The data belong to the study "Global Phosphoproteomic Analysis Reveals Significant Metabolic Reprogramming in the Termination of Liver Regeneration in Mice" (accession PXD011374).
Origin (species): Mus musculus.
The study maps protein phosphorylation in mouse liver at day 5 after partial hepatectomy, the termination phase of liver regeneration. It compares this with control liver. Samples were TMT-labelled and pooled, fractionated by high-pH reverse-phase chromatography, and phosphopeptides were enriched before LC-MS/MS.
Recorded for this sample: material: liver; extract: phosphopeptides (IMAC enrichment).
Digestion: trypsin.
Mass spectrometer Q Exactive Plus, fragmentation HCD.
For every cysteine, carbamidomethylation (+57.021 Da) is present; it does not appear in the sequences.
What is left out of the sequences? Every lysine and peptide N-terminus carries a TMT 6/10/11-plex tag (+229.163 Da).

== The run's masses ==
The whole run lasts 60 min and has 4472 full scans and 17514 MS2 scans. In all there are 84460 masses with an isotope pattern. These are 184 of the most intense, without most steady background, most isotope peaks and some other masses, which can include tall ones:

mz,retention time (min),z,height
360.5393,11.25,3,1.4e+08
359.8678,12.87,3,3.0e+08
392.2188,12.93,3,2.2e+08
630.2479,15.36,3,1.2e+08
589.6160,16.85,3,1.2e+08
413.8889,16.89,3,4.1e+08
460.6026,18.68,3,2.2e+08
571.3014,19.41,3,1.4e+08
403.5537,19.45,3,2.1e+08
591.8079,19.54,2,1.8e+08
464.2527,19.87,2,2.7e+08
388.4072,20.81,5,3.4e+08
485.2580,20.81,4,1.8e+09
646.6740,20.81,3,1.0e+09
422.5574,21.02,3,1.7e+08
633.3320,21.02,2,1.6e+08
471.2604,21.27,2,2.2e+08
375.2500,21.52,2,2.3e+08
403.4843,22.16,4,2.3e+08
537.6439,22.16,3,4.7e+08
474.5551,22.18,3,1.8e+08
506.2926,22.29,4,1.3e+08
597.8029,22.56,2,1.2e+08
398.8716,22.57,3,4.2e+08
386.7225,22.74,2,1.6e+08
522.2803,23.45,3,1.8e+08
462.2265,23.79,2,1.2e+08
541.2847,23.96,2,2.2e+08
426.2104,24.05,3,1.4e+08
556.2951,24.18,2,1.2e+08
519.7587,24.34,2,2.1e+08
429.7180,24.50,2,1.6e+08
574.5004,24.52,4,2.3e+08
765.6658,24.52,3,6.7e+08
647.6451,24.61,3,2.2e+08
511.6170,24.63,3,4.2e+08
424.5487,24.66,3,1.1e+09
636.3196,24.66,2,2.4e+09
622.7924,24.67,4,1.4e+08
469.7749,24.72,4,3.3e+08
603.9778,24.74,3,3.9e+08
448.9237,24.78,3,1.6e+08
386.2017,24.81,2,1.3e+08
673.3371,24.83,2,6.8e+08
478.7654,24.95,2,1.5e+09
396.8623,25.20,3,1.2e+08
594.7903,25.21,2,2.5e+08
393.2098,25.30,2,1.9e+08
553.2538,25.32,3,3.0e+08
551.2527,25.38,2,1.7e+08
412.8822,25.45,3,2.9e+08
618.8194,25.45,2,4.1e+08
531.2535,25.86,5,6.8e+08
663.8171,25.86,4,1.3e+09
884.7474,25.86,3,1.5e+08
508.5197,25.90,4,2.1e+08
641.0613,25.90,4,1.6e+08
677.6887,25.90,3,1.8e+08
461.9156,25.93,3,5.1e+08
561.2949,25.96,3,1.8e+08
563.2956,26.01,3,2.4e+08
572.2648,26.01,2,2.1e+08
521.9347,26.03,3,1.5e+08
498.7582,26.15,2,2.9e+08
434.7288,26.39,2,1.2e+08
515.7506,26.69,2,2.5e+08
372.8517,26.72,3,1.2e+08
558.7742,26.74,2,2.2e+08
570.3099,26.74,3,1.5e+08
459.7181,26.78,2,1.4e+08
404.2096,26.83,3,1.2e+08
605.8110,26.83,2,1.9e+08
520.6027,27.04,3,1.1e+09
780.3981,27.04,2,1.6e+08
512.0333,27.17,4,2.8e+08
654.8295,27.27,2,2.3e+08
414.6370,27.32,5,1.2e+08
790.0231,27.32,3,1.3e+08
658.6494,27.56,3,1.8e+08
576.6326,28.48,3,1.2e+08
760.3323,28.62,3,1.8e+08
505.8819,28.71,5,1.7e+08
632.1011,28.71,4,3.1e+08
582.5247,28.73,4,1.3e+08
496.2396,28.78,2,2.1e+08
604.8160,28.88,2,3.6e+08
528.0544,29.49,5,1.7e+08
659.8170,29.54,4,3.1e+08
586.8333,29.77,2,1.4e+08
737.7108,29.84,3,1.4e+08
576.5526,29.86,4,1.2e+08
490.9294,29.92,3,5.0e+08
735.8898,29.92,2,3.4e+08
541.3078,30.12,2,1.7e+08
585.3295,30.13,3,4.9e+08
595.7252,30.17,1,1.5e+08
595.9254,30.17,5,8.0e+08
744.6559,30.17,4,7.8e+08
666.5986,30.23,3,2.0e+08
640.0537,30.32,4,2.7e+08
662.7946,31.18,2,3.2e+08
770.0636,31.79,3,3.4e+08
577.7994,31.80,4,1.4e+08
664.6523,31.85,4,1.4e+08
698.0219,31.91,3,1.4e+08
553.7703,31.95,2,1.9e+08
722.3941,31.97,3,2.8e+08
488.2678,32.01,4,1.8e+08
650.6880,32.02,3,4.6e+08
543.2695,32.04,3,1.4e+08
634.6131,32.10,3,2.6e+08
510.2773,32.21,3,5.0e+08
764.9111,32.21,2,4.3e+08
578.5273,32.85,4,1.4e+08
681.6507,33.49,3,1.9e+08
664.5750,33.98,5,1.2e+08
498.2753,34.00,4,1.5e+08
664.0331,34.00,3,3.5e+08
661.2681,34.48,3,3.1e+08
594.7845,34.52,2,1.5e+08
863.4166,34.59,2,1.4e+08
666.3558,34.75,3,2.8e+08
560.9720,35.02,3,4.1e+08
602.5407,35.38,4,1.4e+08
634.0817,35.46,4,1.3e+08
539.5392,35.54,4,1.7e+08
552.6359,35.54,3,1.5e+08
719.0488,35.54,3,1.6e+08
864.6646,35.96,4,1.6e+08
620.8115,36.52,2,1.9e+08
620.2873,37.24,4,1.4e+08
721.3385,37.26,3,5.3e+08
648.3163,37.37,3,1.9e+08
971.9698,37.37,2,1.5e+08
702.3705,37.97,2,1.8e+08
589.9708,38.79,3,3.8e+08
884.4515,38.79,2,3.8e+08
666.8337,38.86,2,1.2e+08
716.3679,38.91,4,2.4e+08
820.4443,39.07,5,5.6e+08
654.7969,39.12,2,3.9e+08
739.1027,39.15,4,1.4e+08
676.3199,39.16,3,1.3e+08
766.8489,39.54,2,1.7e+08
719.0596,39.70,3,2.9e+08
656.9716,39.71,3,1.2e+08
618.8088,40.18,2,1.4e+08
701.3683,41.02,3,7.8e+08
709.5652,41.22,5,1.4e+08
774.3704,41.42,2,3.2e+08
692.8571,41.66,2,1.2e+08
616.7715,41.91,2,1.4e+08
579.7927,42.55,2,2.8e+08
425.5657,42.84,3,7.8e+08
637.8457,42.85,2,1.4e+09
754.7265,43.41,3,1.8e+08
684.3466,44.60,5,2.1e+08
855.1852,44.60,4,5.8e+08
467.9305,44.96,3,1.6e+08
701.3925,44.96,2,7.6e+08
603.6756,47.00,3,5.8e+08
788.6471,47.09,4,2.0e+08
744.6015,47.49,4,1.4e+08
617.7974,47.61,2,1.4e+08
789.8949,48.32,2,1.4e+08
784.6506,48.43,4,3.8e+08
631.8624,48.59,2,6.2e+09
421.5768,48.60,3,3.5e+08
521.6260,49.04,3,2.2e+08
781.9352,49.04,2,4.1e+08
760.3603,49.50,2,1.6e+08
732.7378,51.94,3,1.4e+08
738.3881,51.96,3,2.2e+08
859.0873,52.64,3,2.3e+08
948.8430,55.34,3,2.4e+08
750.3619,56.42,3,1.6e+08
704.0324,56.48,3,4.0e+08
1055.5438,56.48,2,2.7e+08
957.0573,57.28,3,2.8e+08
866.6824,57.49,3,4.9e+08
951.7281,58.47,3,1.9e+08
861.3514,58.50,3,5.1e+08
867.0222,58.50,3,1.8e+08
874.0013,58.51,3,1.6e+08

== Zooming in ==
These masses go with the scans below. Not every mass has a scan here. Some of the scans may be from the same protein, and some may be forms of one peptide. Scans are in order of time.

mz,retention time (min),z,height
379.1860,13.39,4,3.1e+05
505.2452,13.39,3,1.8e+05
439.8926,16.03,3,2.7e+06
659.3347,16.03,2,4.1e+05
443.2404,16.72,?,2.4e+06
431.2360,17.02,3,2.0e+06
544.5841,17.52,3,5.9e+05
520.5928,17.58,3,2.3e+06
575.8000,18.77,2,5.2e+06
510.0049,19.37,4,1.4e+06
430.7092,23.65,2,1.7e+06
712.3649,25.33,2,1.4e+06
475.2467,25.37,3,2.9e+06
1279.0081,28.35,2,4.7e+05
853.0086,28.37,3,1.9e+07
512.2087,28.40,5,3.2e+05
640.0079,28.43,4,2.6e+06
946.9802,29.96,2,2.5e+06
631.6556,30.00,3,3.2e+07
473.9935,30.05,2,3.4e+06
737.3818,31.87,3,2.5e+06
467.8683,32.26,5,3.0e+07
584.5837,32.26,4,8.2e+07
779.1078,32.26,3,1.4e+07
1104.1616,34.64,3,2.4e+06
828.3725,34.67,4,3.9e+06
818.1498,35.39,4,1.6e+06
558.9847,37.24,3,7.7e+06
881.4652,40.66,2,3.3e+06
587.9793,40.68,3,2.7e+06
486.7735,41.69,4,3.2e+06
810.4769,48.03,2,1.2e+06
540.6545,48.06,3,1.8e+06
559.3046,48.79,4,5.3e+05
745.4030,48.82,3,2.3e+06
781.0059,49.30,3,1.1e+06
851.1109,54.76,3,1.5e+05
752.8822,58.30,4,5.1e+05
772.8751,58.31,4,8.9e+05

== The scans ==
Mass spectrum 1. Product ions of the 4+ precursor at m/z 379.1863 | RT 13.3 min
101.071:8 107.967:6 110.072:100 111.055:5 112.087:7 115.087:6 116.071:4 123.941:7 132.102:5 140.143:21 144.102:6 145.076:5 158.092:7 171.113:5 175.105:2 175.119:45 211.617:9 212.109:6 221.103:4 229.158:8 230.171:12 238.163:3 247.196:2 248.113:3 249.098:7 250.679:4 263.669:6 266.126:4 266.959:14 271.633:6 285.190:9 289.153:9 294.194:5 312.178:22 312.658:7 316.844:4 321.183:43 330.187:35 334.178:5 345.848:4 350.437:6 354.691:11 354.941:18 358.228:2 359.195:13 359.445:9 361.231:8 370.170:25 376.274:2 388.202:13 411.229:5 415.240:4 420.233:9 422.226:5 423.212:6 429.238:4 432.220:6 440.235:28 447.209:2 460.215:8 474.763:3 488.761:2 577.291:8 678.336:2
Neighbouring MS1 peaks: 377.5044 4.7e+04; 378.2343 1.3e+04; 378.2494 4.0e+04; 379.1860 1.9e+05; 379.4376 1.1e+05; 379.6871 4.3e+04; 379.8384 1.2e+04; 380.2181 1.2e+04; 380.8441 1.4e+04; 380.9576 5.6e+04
Peak annotations: Imm-H (110.072), y1 (175.119), b4-H3PO4++ (321.183), y3 (440.235), b4++ (370.170), y2 (312.178), p-H3PO4++++ isotope (354.941), y6++ (388.202), cleaved tag (230.171), p-H3PO4++++ (354.691), b6-H3PO4++ (420.233), y4++ (289.153), y4 (577.291), Imm-Q (101.071), b2++ (229.158), b6-H2O++ (460.215), y1-NH3 (158.092), Imm-R-NH3 (112.087), b3++ (312.658), y3-NH3++ (212.109), b3-H3PO4++ (263.669), y3-NH3 (423.212), y3-H2O (422.226), int HQ (266.126), b9+++ (447.209), b7-H3PO4++ (488.761)
Rank 1: ARS[+79.9663]DPTHQHR
Probability: 0.99
From: Dual specificity tyrosine-phosphorylation-regulated kinase 1A (Dyrk1a, Q61214)

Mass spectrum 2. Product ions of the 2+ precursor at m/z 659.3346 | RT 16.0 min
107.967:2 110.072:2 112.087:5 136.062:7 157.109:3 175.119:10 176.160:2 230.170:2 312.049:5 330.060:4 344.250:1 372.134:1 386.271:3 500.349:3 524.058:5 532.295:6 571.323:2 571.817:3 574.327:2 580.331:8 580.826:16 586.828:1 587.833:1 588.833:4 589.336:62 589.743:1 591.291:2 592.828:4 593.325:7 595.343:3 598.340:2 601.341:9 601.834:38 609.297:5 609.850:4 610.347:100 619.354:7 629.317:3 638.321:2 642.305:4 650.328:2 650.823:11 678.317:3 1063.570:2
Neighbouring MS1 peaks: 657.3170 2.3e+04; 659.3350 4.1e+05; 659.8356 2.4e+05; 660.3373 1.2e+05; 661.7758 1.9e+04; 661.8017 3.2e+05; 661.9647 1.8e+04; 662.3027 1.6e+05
Peak annotations: p-H3PO4++ (610.347), p-NH3++ (650.823), y1 (175.119), y5 (609.297), Imm-R-NH3 (112.087), y1-H2O (157.109), b1 (386.271), y6-H3PO4 (678.317), p-H2O++ (650.328), cleaved tag (230.170), y5-H2O (591.291)
Rank 1: RRS[+79.9663]PSYSR
Probability: 0.95
From: Cyclin-dependent kinase 13 (Cdk13, Q69ZA1) (or a close relative)

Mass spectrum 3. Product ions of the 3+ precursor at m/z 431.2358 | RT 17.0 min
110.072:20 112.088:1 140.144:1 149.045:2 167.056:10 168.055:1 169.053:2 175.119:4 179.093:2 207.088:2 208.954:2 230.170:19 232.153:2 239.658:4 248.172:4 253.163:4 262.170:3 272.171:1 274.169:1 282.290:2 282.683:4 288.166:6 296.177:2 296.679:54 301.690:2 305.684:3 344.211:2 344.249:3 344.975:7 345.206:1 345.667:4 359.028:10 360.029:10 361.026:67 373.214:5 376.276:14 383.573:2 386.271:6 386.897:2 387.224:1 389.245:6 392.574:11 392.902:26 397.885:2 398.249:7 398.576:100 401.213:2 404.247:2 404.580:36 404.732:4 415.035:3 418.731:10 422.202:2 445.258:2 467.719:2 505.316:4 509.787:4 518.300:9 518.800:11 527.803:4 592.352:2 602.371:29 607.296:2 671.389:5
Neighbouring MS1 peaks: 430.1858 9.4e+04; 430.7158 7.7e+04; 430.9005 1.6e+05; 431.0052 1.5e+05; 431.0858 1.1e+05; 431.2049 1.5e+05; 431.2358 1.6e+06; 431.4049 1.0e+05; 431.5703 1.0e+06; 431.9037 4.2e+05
Peak annotations: -
Rank 1: no confident match

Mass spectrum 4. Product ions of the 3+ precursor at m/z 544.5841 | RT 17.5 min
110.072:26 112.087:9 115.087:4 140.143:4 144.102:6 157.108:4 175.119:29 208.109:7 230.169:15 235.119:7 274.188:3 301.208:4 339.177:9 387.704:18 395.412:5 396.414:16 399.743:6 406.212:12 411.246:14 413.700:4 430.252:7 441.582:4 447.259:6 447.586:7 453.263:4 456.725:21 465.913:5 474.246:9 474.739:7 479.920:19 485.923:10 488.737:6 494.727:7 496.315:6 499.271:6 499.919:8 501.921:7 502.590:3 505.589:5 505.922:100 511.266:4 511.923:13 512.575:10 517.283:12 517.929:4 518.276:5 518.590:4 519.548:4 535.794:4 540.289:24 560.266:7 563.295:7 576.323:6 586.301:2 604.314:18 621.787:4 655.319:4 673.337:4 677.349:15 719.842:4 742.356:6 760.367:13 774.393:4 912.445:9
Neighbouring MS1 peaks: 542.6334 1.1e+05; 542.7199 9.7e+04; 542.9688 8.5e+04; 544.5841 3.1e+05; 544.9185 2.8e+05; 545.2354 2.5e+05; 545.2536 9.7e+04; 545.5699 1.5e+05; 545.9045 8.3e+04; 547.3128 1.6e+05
Peak annotations: y1 (175.119), Imm-H (110.072), y4 (540.289), y6++ (387.704), b4 (604.314), cleaved tag (230.169), y5 (677.349), y3 (411.246), b6-H3PO4 (760.367), p-H3PO4+++ (511.923), b3 (517.283), Imm-R-NH3 (112.087), y5++ (339.177), b2 (430.252), a4 (576.323), b3-H2O (499.271), b5-H2O (673.337), b1 (301.208), y1-H2O (157.108), y2 (274.188), b4-H2O (586.301)
Rank 1: AESSSS[+79.9663]PHEHVR
Probability: 0.60
Close rivals: AESSS[+79.9663]SPHEHVR, probability 0.20; AESS[+79.9663]SSPHEHVR, probability 0.15
From: Zinc finger protein 407 (Zfp407, G3UVV3)

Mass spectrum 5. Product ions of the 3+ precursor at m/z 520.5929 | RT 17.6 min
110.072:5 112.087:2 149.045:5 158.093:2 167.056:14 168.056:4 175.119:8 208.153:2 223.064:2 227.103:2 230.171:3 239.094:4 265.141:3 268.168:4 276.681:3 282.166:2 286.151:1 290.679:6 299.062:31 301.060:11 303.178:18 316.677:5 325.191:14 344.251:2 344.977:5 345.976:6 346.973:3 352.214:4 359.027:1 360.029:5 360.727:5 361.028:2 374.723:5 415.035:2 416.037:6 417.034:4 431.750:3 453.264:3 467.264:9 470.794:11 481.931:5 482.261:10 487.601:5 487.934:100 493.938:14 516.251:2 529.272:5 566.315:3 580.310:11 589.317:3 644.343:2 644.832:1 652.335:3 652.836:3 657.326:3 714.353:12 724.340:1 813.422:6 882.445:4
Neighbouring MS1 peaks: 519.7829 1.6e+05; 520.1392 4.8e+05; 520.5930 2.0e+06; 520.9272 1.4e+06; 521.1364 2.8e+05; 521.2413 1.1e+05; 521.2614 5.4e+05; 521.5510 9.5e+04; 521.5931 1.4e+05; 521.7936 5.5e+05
Peak annotations: p-H3PO4+++ (487.934), y2 (303.178), b4-H3PO4++ (325.191), y7 (714.353), b10-H3PO4++ (580.310), b8-H3PO4++ (467.264), y1 (175.119), y8 (813.422), b3++ (290.679), Imm-H (110.072), b5-H3PO4++ (374.723), y4 (529.272), y9-H3PO4 (882.445), y4++ (265.141), b7-H3PO4++ (431.750), cleaved tag (230.171), y6 (657.326), b8++ (516.251), b3-NH3++ (282.166), b11-H3PO4++ (644.343), y1-NH3 (158.093), int PE (227.103), Imm-R-NH3 (112.087), y2-NH3 (286.151)
Rank 1: RGHS[+79.9663]VGGAPEQR
Probability: 0.99
From: Protein Atg16l2 (Atg16l2, Q6KAU8)

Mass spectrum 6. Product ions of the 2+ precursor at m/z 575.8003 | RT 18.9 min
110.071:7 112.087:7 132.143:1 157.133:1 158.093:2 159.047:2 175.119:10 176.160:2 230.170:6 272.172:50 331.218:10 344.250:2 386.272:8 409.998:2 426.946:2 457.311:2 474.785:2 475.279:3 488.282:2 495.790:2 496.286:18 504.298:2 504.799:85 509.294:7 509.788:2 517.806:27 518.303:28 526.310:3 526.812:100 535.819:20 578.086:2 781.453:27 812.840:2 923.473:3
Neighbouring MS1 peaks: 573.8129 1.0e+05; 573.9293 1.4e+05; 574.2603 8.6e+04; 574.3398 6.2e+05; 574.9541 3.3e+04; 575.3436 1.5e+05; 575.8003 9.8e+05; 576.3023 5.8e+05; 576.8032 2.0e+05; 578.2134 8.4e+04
Peak annotations: -
Rank 1: no reliable match

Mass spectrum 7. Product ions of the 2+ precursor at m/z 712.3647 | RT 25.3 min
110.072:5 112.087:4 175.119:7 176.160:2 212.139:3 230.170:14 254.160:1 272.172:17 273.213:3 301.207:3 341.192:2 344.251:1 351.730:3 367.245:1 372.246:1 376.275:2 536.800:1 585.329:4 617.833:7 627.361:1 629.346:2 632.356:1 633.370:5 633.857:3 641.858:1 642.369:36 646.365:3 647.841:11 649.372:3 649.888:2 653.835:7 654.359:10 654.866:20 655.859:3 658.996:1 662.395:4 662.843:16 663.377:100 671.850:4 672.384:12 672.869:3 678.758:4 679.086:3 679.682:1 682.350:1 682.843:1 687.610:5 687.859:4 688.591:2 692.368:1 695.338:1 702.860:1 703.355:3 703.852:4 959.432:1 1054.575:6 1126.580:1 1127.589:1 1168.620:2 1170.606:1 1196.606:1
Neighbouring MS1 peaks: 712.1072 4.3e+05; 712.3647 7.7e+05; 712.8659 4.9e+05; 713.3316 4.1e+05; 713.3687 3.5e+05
Peak annotations: p-H3PO4++ (663.377), y2 (272.172), cleaved tag (230.170), y1 (175.119), b8-H3PO4 (1054.575), p-NH3++ (703.852), Imm-R-NH3 (112.087), b1 (301.207), p-H2O++ (703.355), a1 (273.213), b4 (629.346), y3-H3PO4 (341.192), y2-H2O (254.160), a2 (344.251), b2 (372.246)
Rank 1: AAQEISRS[+79.9663]PR
Probability: 0.95
From: Tubby-related protein 4 (Tulp4, Q9JIL5)

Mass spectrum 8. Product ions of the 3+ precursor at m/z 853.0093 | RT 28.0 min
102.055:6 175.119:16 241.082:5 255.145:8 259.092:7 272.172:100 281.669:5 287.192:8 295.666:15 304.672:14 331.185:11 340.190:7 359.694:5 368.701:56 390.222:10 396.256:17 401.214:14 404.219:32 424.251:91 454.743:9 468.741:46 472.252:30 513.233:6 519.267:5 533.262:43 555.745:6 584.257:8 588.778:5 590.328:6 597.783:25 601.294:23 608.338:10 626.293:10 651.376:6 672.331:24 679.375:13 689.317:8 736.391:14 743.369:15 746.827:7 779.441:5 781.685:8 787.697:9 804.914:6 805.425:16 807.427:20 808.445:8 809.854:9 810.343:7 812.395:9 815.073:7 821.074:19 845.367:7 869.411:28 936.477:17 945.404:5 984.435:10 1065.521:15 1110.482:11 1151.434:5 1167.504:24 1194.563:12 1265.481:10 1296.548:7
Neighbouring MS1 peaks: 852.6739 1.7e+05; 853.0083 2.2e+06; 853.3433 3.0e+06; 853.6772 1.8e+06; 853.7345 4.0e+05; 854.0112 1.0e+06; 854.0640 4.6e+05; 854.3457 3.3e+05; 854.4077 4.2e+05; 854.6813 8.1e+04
Peak annotations: y2 (272.172), b2 (424.251), b6++ (368.701), b8++ (468.741), b9++ (533.262), b7++ (404.219), y4 (472.252), y9-H3PO4 (869.411), b10++ (597.783), y6 (672.331), y5 (601.294), b7 (807.427), a2 (396.256), b8 (936.477), y1 (175.119), y7 (743.369), b4-H2O++ (295.666), b9 (1065.521), y3 (401.214), b6 (736.391), b4++ (304.672), b5 (679.375), b10 (1194.563), b5-H2O++ (331.185), b11++ (626.293), y10-H3PO4 (984.435), y13-H3PO4 (1265.481), b4 (608.338), y8-H3PO4 (812.395), b13-H3PO4++ (689.317), y2-NH3 (255.145), b1 (287.192), b5++ (340.190), int EE (259.092), b14-H3PO4++ (746.827), Imm-E (102.055), b4-H2O (590.328), int PSAGAE (513.233), a5 (651.376), a7 (779.441), b6-H2O++ (359.694), int EE-H2O (241.082), y11-H3PO4 (1151.434), b10-H2O++ (588.778)
Rank 1: GHPSAGAEEEGGS[+79.9663]DGS[+79.9663]AAEAEPR
Probability: 0.99
From: Eukaryotic translation initiation factor 3 subunit B (Eif3b, Q8JZQ9)

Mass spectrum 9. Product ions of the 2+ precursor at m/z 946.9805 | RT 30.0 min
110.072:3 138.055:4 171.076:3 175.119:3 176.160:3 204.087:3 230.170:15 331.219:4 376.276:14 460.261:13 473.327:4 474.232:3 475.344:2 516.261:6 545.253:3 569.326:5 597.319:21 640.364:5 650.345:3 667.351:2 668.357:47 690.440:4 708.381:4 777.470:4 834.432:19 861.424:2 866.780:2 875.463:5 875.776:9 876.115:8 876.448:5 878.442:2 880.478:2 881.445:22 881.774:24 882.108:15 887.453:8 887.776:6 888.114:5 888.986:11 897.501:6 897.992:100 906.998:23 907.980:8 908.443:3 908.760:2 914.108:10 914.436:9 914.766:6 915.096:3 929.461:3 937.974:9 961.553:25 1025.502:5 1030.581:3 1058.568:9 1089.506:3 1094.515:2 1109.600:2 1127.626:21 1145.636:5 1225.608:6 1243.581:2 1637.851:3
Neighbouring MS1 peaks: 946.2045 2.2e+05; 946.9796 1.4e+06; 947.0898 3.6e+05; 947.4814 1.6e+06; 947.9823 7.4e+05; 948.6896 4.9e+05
Peak annotations: p-H3PO4++ (897.992), b4 (668.357), y8 (961.553), b3 (597.319), y10-H3PO4 (1127.626), b6-H3PO4 (834.432), cleaved tag (230.170), y1 (376.276), b2 (460.261), p-H2O++ (937.974), y10 (1225.608), a4 (640.364), a3 (569.326), y6 (777.470), y5 (690.440), b1 (331.219), b4-H2O (650.345), Imm-H (110.072), y9-H3PO4 (1030.581), y2 (475.344)
Rank 1: TEHAPS[+79.9663]PSSGGTVK
Probability: 0.99
From: Cyclin-dependent kinase 13 (Cdk13, Q69ZA1)

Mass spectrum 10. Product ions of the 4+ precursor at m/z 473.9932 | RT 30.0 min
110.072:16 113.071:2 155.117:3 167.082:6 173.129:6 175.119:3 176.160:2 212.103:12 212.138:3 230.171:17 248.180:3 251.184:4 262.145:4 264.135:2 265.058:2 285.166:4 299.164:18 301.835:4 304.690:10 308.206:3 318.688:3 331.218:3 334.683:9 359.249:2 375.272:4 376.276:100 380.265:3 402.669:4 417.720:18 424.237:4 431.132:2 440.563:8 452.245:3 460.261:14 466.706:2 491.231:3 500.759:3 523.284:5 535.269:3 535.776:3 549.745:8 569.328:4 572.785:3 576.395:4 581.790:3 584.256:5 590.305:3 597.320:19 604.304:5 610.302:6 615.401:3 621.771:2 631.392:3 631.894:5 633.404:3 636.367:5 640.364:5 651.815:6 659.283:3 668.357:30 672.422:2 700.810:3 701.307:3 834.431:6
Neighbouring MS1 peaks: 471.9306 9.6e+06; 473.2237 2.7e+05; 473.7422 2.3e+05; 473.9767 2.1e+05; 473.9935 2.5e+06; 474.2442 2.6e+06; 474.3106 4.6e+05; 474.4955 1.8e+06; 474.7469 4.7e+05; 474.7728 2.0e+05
The same neutral mass as scan 9, at another charge and at about the same time. Shared peaks include scan 9's b1, b2, b3, b4 and y1.
Peak annotations: y1 (376.276), b4 (668.357), b3 (597.320), b6-H3PO4++ (417.720), b3++ (299.164), cleaved tag (230.171), Imm-H (110.072), b2 (460.261), b4++ (334.683), b8-H2O++ (549.745), b11-H3PO4++ (610.302), b6-H3PO4 (834.431), y10-H2O++ (604.304), a4 (640.364), a3 (569.328), y3 (576.395), y7-NH3++ (424.237), b12-H2O++ isotope (701.307), y4-H2O++ (308.206), b11++ (659.283), b12-H2O++ (700.810), y4-H2O (615.401), b1 (331.218), b10-H3PO4++ (581.790), y5-H2O (672.422), int PS[+79.9663] (265.058), b10-H2O++ (621.771), y1-NH3 (359.249), b6++ (466.706)
Rank 1: TEHAPS[+79.9663]PSSGGTVK
Probability: 0.98
From: Cyclin-dependent kinase 13 (Cdk13, Q69ZA1)

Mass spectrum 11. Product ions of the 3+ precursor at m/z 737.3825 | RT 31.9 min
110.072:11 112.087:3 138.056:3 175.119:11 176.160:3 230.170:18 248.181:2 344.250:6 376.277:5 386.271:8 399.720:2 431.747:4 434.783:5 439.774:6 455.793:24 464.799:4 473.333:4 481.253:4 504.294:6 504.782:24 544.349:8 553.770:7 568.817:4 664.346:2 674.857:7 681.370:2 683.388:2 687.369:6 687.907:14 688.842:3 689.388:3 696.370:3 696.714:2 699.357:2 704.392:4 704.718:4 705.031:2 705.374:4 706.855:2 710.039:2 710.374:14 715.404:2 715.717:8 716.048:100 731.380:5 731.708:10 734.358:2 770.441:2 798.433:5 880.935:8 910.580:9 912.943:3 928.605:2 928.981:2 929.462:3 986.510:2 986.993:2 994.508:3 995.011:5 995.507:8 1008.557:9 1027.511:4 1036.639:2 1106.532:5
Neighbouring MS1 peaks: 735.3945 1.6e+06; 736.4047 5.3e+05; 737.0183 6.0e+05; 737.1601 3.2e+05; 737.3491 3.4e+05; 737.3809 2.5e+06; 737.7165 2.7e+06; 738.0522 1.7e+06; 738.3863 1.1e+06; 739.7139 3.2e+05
Peak annotations: p-CH4SO+++ (716.048), cleaved tag (230.170), y1 (175.119), p-NH3+++ (731.708), b1 (386.271), y13-CH4SO++ (880.935), y9-CH4SO++ (674.857), y6++ (504.294), y5++ (439.774), b5 (798.433), p-H2O+++ (731.380), y7++ (568.817), y13++ (912.943), Imm-R-NH3 (112.087), b5++ (399.720), y9++ (706.855), a5 (770.441)
Rank 1: RPAEDM[+15.9949]EEEQAFKR
Probability: 0.90
From: Heterogeneous nuclear ribonucleoprotein K (Hnrnpk, P61979)

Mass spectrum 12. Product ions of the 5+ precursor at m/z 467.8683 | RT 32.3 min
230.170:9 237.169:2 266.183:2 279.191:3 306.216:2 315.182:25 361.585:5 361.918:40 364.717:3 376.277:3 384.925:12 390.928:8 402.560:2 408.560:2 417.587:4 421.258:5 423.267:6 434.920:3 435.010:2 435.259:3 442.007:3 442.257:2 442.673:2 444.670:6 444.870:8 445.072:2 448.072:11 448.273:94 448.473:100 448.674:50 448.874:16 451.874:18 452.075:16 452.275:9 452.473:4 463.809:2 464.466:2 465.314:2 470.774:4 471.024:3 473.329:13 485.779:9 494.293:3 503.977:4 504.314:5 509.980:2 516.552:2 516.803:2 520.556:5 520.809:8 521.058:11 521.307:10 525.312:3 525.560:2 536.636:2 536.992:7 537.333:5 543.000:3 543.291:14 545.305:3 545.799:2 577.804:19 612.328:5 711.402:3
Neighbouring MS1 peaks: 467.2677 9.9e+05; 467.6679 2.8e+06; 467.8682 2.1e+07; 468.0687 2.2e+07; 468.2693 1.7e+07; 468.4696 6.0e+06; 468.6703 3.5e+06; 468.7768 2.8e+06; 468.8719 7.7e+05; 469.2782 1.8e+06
Peak annotations: p-H3PO4^5 isotope (448.473), p-H3PO4^5 (448.273), p-H3PO4^5 2nd isotope (448.674), y5+++ (361.918), b4++ (315.182), b9-H3PO4++ (577.804), p-H3PO4^5 3rd isotope (448.874), b8++ (543.291), y2 (473.329), b7++ (485.779), cleaved tag (230.170), b6++ (421.258), b4-NH3 (612.328), y6+++ (417.587), b5++ (364.717), b5-NH3 (711.402), y1 (376.277), p-NH3^5 (464.466), y9+++ (536.636), y2++ (237.169)
Rank 1: RAGDVLEDS[+79.9663]PKRPK
Probability: 0.99
From: Hepatoma-derived growth factor (Hdgf, P51859)

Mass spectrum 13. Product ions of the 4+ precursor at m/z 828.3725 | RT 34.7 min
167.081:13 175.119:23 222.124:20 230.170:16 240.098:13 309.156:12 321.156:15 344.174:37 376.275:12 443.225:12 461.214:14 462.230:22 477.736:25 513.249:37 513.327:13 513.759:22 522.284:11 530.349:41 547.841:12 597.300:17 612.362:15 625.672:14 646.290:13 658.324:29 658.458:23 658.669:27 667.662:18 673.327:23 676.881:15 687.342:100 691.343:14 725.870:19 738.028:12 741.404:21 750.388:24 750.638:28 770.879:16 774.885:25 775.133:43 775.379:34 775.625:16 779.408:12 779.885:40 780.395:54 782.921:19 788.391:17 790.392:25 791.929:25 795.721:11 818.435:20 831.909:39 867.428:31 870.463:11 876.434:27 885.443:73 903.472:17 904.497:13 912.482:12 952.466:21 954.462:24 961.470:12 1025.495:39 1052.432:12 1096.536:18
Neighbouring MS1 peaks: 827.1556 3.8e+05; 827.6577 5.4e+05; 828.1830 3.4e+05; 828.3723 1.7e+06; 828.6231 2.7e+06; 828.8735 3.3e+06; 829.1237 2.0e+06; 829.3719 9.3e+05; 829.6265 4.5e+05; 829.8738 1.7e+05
Peak annotations: y6 (687.342), y8 (885.443), b11-H2O++ (831.909), y10-H3PO4 (1025.495), y10-H3PO4++ (513.249), y6++ (344.174), y8-H2O (867.428), b12++ (876.434), b10++ (790.392), y9-H3PO4++ (477.736), b11-H3PO4++ (791.929), y9-H3PO4 (954.462), y1 (175.119), y4 (462.230), b10-H3PO4++ (741.404), b9++ (725.870), y11-H3PO4 (1096.536), y7 (788.391), y12-H3PO4++ (597.300), cleaved tag (230.170), b8-H3PO4++ (612.362), b9-H3PO4++ (676.881), y12++ (646.290), b6++ (513.327), y9 (1052.432), b14-H3PO4++ (961.470), b7-H3PO4++ (547.841), y8++ (443.225)
Rank 1: AKPAAQS[+79.9663]EEETATS[+79.9663]PAAS[+79.9663]PTPQSAER
Probability: 0.85
Close rivals: AKPAAQS[+79.9663]EEETAT[+79.9663]SPAAS[+79.9663]PTPQSAER, probability 0.10; AKPAAQS[+79.9663]EEET[+79.9663]ATSPAAS[+79.9663]PTPQSAER, probability 0.05
From: Eukaryotic translation initiation factor 3 subunit B (Eif3b, Q8JZQ9)

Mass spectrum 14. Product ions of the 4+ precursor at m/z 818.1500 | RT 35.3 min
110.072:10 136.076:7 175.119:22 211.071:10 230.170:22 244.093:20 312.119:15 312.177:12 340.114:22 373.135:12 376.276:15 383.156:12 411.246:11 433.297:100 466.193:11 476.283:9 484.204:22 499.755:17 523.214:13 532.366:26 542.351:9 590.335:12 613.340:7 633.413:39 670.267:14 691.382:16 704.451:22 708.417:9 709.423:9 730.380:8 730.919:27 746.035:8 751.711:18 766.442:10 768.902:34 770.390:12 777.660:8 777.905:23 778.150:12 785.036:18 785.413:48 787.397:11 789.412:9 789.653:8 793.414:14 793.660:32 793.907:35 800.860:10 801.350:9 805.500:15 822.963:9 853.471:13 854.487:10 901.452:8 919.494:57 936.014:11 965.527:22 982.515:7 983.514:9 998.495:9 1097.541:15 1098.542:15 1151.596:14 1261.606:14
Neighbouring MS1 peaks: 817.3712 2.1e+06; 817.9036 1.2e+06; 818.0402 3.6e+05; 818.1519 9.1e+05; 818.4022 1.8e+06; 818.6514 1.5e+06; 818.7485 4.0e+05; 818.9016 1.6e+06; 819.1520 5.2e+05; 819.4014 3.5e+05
Peak annotations: b7 (919.494), p-H3PO4++++ isotope (793.907), p-H3PO4++++ (793.660), b10++ (730.919), cleaved tag (230.170), y1 (175.119), y9++ (499.755), b5 (691.382), b4 (590.335), b14++ (936.014), y7 (787.397), Imm-H (110.072), int PSK (542.351), b12++ (822.963), y9 (998.495), y4 (476.283), y8 (901.452), y5 (613.340)
Rank 1: TSTATIDPSKPSPESM[+15.9949]S[+79.9663]PNSSHTLSR
Probability: 0.70
Close rivals: TSTATIDPSKPSPES[+79.9663]M[+15.9949]SPNSSHTLSR, probability 0.15; another sequence or form, probability 0.15
From: Ribosomal RNA-processing protein 8 (Rrp8, Q9DB85)

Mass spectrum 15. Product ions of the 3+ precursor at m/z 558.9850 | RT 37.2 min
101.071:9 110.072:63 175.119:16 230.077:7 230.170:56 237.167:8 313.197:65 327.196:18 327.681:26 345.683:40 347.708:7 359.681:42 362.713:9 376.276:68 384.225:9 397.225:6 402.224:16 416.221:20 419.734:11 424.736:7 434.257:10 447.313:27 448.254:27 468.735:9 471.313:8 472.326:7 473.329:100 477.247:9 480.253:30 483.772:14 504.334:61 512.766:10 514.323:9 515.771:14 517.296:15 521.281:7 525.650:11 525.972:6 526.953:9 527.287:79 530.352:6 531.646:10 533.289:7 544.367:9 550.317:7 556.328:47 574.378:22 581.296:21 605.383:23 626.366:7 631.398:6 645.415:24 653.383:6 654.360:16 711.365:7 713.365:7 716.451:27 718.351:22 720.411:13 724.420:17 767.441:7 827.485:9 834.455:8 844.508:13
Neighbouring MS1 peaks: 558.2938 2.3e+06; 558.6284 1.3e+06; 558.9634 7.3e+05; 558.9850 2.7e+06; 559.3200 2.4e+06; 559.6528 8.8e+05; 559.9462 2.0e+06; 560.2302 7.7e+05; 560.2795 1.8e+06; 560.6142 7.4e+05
Peak annotations: y2 (473.329), y1 (376.276), Imm-H (110.072), cleaved tag (230.170), b4++ (359.681), b6++ (480.253), y5 (716.451), y4 (645.415), y3 (574.378), b4 (718.351), b3 (581.296), b5++ (416.221), b4-CH4SO (654.360), b3-CH4SO (517.296), b7++ (515.771), y6 (844.508), b2 (434.257), int LQAA (384.225), y6-NH3 (827.485), Imm-Q (101.071), y2++ (237.167), b5-CH4SO (767.441)
Rank 1: FGM[+15.9949]HLQAATPK
Probability: 0.99
From: Ornithine transcarbamylase, mitochondrial (Otc, P11725)

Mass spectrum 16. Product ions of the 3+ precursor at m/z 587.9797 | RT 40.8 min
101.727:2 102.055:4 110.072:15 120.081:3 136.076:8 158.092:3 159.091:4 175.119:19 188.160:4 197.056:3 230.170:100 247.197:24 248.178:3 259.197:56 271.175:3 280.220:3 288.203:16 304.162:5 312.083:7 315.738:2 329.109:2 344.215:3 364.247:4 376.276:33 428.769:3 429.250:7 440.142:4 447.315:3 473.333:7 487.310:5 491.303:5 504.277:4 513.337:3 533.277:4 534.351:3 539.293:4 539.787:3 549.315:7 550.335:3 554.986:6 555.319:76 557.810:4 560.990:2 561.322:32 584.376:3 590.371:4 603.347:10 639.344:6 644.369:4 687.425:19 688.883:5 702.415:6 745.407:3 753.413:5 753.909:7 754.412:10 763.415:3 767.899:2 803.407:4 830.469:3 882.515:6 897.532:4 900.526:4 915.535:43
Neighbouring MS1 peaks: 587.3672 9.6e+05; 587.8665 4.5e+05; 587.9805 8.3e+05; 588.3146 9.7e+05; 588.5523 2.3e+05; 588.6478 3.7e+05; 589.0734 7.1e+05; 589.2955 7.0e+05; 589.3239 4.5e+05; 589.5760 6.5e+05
Peak annotations: cleaved tag (230.170), p-H3PO4+++ (555.319), y1 (175.119), y2 (288.203), Imm-Y (136.076), b7-H3PO4++ (639.344), b8-H3PO4++ (688.883), b6-H3PO4++ (557.810), Imm-E (102.055), b3-H3PO4++ (364.247), b5-H2O++ (533.277), y4 (550.335), b9-H3PO4++ (745.407), y1-NH3 (158.092), b4-H3PO4++ (428.769), y2-NH3 (271.175)
Rank 1: KAS[+79.9663]EEEYVIR
Probability: 0.99
From: Rho guanine nucleotide exchange factor 6 (Arhgef6, Q8K4I3)

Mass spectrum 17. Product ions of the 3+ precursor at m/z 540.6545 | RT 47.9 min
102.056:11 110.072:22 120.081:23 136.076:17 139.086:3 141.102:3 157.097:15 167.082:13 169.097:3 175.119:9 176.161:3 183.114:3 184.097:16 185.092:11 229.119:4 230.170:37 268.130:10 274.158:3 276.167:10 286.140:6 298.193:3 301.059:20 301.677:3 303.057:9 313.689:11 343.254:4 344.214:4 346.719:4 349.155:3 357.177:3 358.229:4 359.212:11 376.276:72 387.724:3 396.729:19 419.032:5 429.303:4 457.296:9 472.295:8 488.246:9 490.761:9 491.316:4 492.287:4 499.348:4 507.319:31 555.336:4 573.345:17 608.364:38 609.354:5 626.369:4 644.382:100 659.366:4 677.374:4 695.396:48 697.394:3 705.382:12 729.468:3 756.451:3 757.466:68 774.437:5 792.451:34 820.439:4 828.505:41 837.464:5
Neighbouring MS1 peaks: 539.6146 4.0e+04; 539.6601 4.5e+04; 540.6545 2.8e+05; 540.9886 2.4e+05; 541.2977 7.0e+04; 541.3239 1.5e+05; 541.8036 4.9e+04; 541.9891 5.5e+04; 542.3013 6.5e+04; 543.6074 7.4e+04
Peak annotations: b4 (644.382), y1 (376.276), b5 (757.466), y4 (695.396), b6 (828.505), y3 (608.364), cleaved tag (230.170), y5 (792.451), y2 (507.319), y5++ (396.729), b3 (573.345), int PS-CO (157.097), int PS-H2O (167.082), b1 (359.212), int PS (185.092), Imm-E (102.056), int PST-H2O (268.130), b2 (472.295), int PST (286.140), y5-H2O (774.437), b3-H2O (555.336), b4-H2O (626.369), y5-H2O++ (387.724), a5 (729.468), int AP (169.097), int APST (357.177), int AP-CO (141.102)
Rank 1: EITALAPSTMK
Probability: 0.99
From: Actin, cytoplasmic 2 (Actg1, P63260) (or a close relative)

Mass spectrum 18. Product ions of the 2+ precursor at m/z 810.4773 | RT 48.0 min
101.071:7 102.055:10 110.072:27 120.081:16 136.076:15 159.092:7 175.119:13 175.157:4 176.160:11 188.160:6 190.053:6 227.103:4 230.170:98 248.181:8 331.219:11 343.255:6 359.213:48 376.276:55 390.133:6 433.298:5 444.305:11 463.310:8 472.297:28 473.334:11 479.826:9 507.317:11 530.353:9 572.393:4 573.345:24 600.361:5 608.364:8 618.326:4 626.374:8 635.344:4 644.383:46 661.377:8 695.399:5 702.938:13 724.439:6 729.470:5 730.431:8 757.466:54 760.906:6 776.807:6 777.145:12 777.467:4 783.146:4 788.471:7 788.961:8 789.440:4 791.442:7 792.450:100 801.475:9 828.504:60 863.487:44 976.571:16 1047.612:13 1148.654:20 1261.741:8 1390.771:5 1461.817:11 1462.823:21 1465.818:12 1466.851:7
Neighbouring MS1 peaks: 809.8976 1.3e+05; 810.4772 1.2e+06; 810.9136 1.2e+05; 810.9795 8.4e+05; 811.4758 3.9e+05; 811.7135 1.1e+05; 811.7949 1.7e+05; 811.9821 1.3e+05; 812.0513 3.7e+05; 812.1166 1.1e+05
The same neutral mass as scan 17, at another charge and at about the same time. Shared peaks include scan 17's b4, b5, b6, y1, y2, y3, y4 and y5.
Peak annotations: y5 (792.450), cleaved tag (230.170), b6 (828.504), y1 (376.276), b5 (757.466), b1 (359.213), b4 (644.383), y6 (863.487), b2 (472.297), b3 (573.345), y9 (1148.654), y7 (976.571), y8 (1047.612), y2 (507.317), a2 (444.305), a1 (331.219), Imm-E (102.055), p-H2O++ (801.475), y3 (608.364), y10 (1261.741), b4-H2O (626.374), y4 (695.399), a5 (729.470)
Rank 1: EITALAPSTMK
Probability: 0.99
From: Actin, cytoplasmic 2 (Actg1, P63260) (or a close relative)

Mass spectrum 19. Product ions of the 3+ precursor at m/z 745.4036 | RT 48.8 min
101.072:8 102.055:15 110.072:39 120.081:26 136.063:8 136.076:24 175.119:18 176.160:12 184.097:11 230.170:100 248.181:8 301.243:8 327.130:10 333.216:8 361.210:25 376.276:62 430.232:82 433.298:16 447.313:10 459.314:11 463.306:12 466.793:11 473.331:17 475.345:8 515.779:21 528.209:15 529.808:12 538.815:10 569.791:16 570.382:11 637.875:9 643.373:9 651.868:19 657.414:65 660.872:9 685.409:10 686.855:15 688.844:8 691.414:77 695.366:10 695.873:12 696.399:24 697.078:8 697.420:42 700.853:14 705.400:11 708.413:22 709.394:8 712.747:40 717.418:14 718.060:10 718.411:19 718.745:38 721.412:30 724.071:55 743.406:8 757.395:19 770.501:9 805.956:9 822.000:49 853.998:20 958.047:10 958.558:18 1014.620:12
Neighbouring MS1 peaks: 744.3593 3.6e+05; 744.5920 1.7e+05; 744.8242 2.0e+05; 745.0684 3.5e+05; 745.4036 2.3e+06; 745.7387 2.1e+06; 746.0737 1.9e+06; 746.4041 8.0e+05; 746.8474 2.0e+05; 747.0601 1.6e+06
Peak annotations: cleaved tag (230.170), b2-H3PO4 (430.232), y4-CH4SO (657.414), y1 (376.276), p-CH4SO+++ (724.071), y11-CH4SO++ (822.000), p-H3PO4+++ (712.747), y4 (721.412), Imm-F (120.081), b1 (361.210), b9-H3PO4++ (708.413), y11++ (853.998), b9++ (757.395), b8-H3PO4++ (651.868), b6-H2O++ (569.791), b2 (528.209), b8++ (700.853), b6-H3PO4++ (529.808), y7-CH4SO (1014.620), y2-CH4SO (459.314), y5-CH4SO (770.501), a1 (333.216)
Rank 1: MS[+79.9663]PSKSPFLPTM[+15.9949]K
Probability: 0.99
From: AT-rich interactive domain-containing protein 1B (Arid1b, E9Q4N7)

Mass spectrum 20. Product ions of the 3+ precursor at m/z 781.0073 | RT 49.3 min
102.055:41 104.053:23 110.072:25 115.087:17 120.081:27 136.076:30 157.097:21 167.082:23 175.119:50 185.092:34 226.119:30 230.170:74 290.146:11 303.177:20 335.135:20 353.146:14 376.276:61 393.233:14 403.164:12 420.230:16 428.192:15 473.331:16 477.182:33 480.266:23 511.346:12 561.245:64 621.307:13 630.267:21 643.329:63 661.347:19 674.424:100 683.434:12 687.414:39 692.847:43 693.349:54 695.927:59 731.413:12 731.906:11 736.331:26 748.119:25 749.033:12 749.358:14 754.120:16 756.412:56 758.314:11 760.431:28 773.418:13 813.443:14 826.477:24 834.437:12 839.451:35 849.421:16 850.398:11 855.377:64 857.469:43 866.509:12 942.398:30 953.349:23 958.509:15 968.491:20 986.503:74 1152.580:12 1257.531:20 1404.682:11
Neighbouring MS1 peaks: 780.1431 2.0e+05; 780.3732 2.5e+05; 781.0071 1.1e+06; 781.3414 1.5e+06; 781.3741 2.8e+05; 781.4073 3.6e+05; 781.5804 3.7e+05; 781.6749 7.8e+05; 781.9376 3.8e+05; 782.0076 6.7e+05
Peak annotations: b6 (986.503), cleaved tag (230.170), y7-H3PO4 (855.377), y4 (561.245), b3 (643.329), b4 (756.412), y1 (175.119), b5 (857.469), Imm-E (102.055), b5-H2O (839.451), int PS (185.092), y7++ (477.182), int PQ (226.119), Imm-Y (136.076), int PS-H2O (167.082), Imm-M (104.053), y7 (953.349), b2 (480.266), int PS-CO (157.097), y5-H3PO4 (630.267), b6-H2O (968.491), y11-H3PO4 (1257.531), y7-H3PO4++ (428.192), a6 (958.509), b1 (393.233), b8-H2O (1152.580), int PSMS (403.164)
Rank 1: YSYLTEPSMSPQS[+79.9663]PCER
Probability: 0.99
From: Ankyrin-3 (Ank3, G5E8K5)

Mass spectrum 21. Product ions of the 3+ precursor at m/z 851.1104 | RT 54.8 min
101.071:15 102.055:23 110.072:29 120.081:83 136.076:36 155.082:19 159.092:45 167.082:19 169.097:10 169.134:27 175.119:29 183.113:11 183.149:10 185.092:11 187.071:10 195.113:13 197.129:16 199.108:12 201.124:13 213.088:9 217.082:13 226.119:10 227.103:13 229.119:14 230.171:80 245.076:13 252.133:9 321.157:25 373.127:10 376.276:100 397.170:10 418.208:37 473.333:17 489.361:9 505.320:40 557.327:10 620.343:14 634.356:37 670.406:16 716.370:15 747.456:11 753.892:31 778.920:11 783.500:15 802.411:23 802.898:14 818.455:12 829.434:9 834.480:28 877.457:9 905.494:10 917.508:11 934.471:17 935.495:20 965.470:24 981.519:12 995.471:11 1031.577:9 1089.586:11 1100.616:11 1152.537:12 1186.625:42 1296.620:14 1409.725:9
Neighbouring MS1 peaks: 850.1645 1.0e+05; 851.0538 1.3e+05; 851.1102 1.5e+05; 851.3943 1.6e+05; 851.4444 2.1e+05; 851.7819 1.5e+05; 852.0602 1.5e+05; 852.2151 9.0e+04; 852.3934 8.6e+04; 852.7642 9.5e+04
Peak annotations: y1 (376.276), cleaved tag (230.171), Imm-W (159.092), y2 (505.320), Imm-E (102.055), y6 (934.471), b5 (670.406), b6 (783.500), Imm-Q (101.071), y3 (620.343), y8 (1152.537), b9 (1100.616), b4 (557.327), y5 (877.457)
Rank 1: GGNVLITDTWISMGQEDEK
Probability: 0.99
From: Ornithine transcarbamylase, mitochondrial (Otc, P11725)

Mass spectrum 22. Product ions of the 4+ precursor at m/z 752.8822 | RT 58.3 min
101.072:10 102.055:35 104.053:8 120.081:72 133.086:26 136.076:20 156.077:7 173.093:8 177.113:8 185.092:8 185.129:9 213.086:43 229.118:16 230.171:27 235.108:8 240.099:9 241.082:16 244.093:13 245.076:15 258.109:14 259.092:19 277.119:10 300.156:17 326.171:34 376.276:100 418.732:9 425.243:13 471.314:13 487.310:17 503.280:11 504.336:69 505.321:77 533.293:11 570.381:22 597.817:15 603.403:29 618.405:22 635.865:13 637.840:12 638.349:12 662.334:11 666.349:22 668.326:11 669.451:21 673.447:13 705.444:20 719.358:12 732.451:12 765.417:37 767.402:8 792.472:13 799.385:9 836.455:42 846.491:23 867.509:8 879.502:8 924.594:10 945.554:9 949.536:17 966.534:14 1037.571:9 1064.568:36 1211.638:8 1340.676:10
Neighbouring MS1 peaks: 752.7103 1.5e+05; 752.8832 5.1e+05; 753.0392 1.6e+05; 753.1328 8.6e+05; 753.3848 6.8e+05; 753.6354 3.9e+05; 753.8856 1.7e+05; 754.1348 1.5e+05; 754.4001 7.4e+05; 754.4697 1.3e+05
Peak annotations: y1 (376.276), y2 (505.321), Imm-F (120.081), b5 (836.455), b4 (765.417), b7 (1064.568), Imm-E (102.055), cleaved tag (230.171), y3 (618.405), b3 (666.349), Imm-Y (136.076), b6 (949.536), y2-H2O (487.310), int ALD (300.156), int LD (229.118), y7 (966.534), int EQ (258.109), y5 (792.472), a3 (638.349), int FE (277.119), b9 (1340.676), Imm-Q (101.072), int AL (185.129), int EQ-H2O (240.099), y8 (1037.571), int AT (173.093), Imm-M (104.053), y6 (879.502), b8 (1211.638)
Rank 1: LCYVALDFEQEMATAASSSSLEK
Probability: 0.99
From: Actin, cytoplasmic 2 (Actg1, P63260) (or a close relative)

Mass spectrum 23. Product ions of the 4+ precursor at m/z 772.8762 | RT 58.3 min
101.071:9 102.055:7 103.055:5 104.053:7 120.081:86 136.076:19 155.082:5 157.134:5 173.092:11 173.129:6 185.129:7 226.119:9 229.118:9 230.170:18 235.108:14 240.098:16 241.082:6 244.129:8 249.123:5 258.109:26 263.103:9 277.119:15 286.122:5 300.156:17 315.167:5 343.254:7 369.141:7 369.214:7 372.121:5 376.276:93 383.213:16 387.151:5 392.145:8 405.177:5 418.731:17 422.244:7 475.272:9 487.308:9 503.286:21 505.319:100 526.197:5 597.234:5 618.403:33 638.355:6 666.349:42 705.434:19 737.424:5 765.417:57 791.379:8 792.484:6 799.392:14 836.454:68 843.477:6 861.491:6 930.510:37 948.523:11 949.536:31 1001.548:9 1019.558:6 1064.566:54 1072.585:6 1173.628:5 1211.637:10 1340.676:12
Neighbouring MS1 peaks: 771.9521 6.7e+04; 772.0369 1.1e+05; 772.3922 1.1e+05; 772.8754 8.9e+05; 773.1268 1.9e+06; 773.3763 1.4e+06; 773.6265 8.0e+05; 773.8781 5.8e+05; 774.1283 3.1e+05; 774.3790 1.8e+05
Peak annotations: y2 (505.319), y1 (376.276), Imm-F (120.081), b5 (836.454), b4 (765.417), b7 (1064.566), b3 (666.349), y3 (618.403), b6 (949.536), int EQ (258.109), b2 (503.286), Imm-Y (136.076), y4 (705.434), cleaved tag (230.170), int ALD (300.156), int EQ-H2O (240.098), int FE (277.119), int DF-CO (235.108), b9 (1340.676), y7-H3PO4 (948.523), int AT (173.092), b8 (1211.637), int LD (229.118), Imm-Q (101.071), y2-H2O (487.308), int DF (263.103), int ATA-H2O (226.119), int DFE (392.145), int ATA (244.129), int EQE-H2O (369.141), int AL (185.129), Imm-E (102.055), b1 (343.254), Imm-M (104.053), y6-H3PO4 (861.491), a3 (638.355), y8-H3PO4 (1019.558), int AL-CO (157.134), int ATAA (315.167), int FEQ (405.177), int AT-H2O (155.082), a4 (737.424), int FE-CO (249.123), int EQE (387.151)
Rank 1: LCYVALDFEQEMATAASS[+79.9663]SSLEK
Probability: 0.50
Close rivals: LCYVALDFEQEMATAASSS[+79.9663]SLEK, probability 0.40; LCYVALDFEQEMATAAS[+79.9663]SSSLEK, probability 0.10
From: Actin, cytoplasmic 2 (Actg1, P63260) (or a close relative)

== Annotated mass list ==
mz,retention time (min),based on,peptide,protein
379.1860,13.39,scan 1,ARS[+79.9663]DPTHQHR,Dyrk1a
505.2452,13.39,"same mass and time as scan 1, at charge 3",ARS[+79.9663]DPTHQHR,Dyrk1a
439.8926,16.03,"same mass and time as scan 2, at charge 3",RRS[+79.9663]PSYSR,Cdk13 (or a close relative)
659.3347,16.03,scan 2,RRS[+79.9663]PSYSR,Cdk13 (or a close relative)
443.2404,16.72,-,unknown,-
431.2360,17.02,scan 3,unknown,-
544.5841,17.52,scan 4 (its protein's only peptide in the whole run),AESSSS[+79.9663]PHEHVR (site uncertain),Zfp407 (rests on one peptide)
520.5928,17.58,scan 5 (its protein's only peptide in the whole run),RGHS[+79.9663]VGGAPEQR,Atg16l2 (rests on one peptide)
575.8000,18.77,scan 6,unknown,-
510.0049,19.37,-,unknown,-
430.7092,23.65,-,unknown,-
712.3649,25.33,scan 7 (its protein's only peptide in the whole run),AAQEISRS[+79.9663]PR,Tulp4 (rests on one peptide)
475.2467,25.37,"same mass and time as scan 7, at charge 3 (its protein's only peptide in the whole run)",AAQEISRS[+79.9663]PR,Tulp4 (rests on one peptide)
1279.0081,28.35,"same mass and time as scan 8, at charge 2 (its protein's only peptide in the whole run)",GHPSAGAEEEGGS[+79.9663]DGS[+79.9663]AAEAEPR,Eif3b (rests on one peptide)
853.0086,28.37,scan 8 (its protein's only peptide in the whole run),GHPSAGAEEEGGS[+79.9663]DGS[+79.9663]AAEAEPR,Eif3b (rests on one peptide)
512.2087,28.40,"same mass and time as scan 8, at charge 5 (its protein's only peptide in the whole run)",GHPSAGAEEEGGS[+79.9663]DGS[+79.9663]AAEAEPR,Eif3b (rests on one peptide)
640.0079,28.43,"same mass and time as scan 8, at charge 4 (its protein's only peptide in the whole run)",GHPSAGAEEEGGS[+79.9663]DGS[+79.9663]AAEAEPR,Eif3b (rests on one peptide)
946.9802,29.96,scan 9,TEHAPS[+79.9663]PSSGGTVK,Cdk13
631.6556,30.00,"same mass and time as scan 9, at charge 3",TEHAPS[+79.9663]PSSGGTVK,Cdk13
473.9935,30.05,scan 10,TEHAPS[+79.9663]PSSGGTVK,Cdk13
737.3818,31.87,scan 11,RPAEDM[+15.9949]EEEQAFKR,Hnrnpk
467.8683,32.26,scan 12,RAGDVLEDS[+79.9663]PKRPK,Hdgf
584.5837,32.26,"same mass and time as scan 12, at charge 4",RAGDVLEDS[+79.9663]PKRPK,Hdgf
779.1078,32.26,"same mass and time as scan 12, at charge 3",RAGDVLEDS[+79.9663]PKRPK,Hdgf
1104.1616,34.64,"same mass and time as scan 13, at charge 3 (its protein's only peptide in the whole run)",AKPAAQS[+79.9663]EEETATS[+79.9663]PAAS[+79.9663]PTPQSAER (site uncertain),Eif3b (rests on one peptide)
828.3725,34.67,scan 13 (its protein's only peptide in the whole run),AKPAAQS[+79.9663]EEETATS[+79.9663]PAAS[+79.9663]PTPQSAER (site uncertain),Eif3b (rests on one peptide)
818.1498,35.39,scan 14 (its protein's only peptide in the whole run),TSTATIDPSKPSPESM[+15.9949]S[+79.9663]PNSSHTLSR (site uncertain),Rrp8 (rests on one peptide)
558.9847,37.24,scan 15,FGM[+15.9949]HLQAATPK,Otc
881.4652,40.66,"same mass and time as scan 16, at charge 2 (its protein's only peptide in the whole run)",KAS[+79.9663]EEEYVIR,Arhgef6 (rests on one peptide)
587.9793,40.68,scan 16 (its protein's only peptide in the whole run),KAS[+79.9663]EEEYVIR,Arhgef6 (rests on one peptide)
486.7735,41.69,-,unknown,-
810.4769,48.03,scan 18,EITALAPSTMK,Actg1 (or a close relative)
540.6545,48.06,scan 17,EITALAPSTMK,Actg1 (or a close relative)
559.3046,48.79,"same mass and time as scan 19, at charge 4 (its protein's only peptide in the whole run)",MS[+79.9663]PSKSPFLPTM[+15.9949]K,Arid1b (rests on one peptide)
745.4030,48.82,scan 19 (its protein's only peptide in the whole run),MS[+79.9663]PSKSPFLPTM[+15.9949]K,Arid1b (rests on one peptide)
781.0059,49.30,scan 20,YSYLTEPSMSPQS[+79.9663]PCER,Ank3
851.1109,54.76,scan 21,GGNVLITDTWISMGQEDEK,Otc
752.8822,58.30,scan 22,LCYVALDFEQEMATAASSSSLEK,Actg1 (or a close relative)
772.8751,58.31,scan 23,LCYVALDFEQEMATAASS[+79.9663]SSLEK (site uncertain),Actg1 (or a close relative)

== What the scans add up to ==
- Scans 2, 9 and 10: 2 peptides of Cyclin-dependent kinase 13 (Cdk13, Q69ZA1). These scans cover residues 366-373 and 521-534 of its 1511 residues. 1 of the peptides could also come from a close relative.
- Scans 8 and 13: 2 peptides of Eukaryotic translation initiation factor 3 subunit B (Eif3b, Q8JZQ9). These scans cover residues 62-87 and 108-130 of its 803 residues.
- Scans 15 and 21: 2 peptides of Ornithine transcarbamylase, mitochondrial (Otc, P11725). These scans cover residues 211-221 and 256-274 of its 354 residues.
- Scans 17, 18, 22 and 23: 2 peptides of Actin, cytoplasmic 2 (Actg1, P63260). These scans cover residues 216-238 and 316-326 of its 375 residues. Each could also come from a close relative.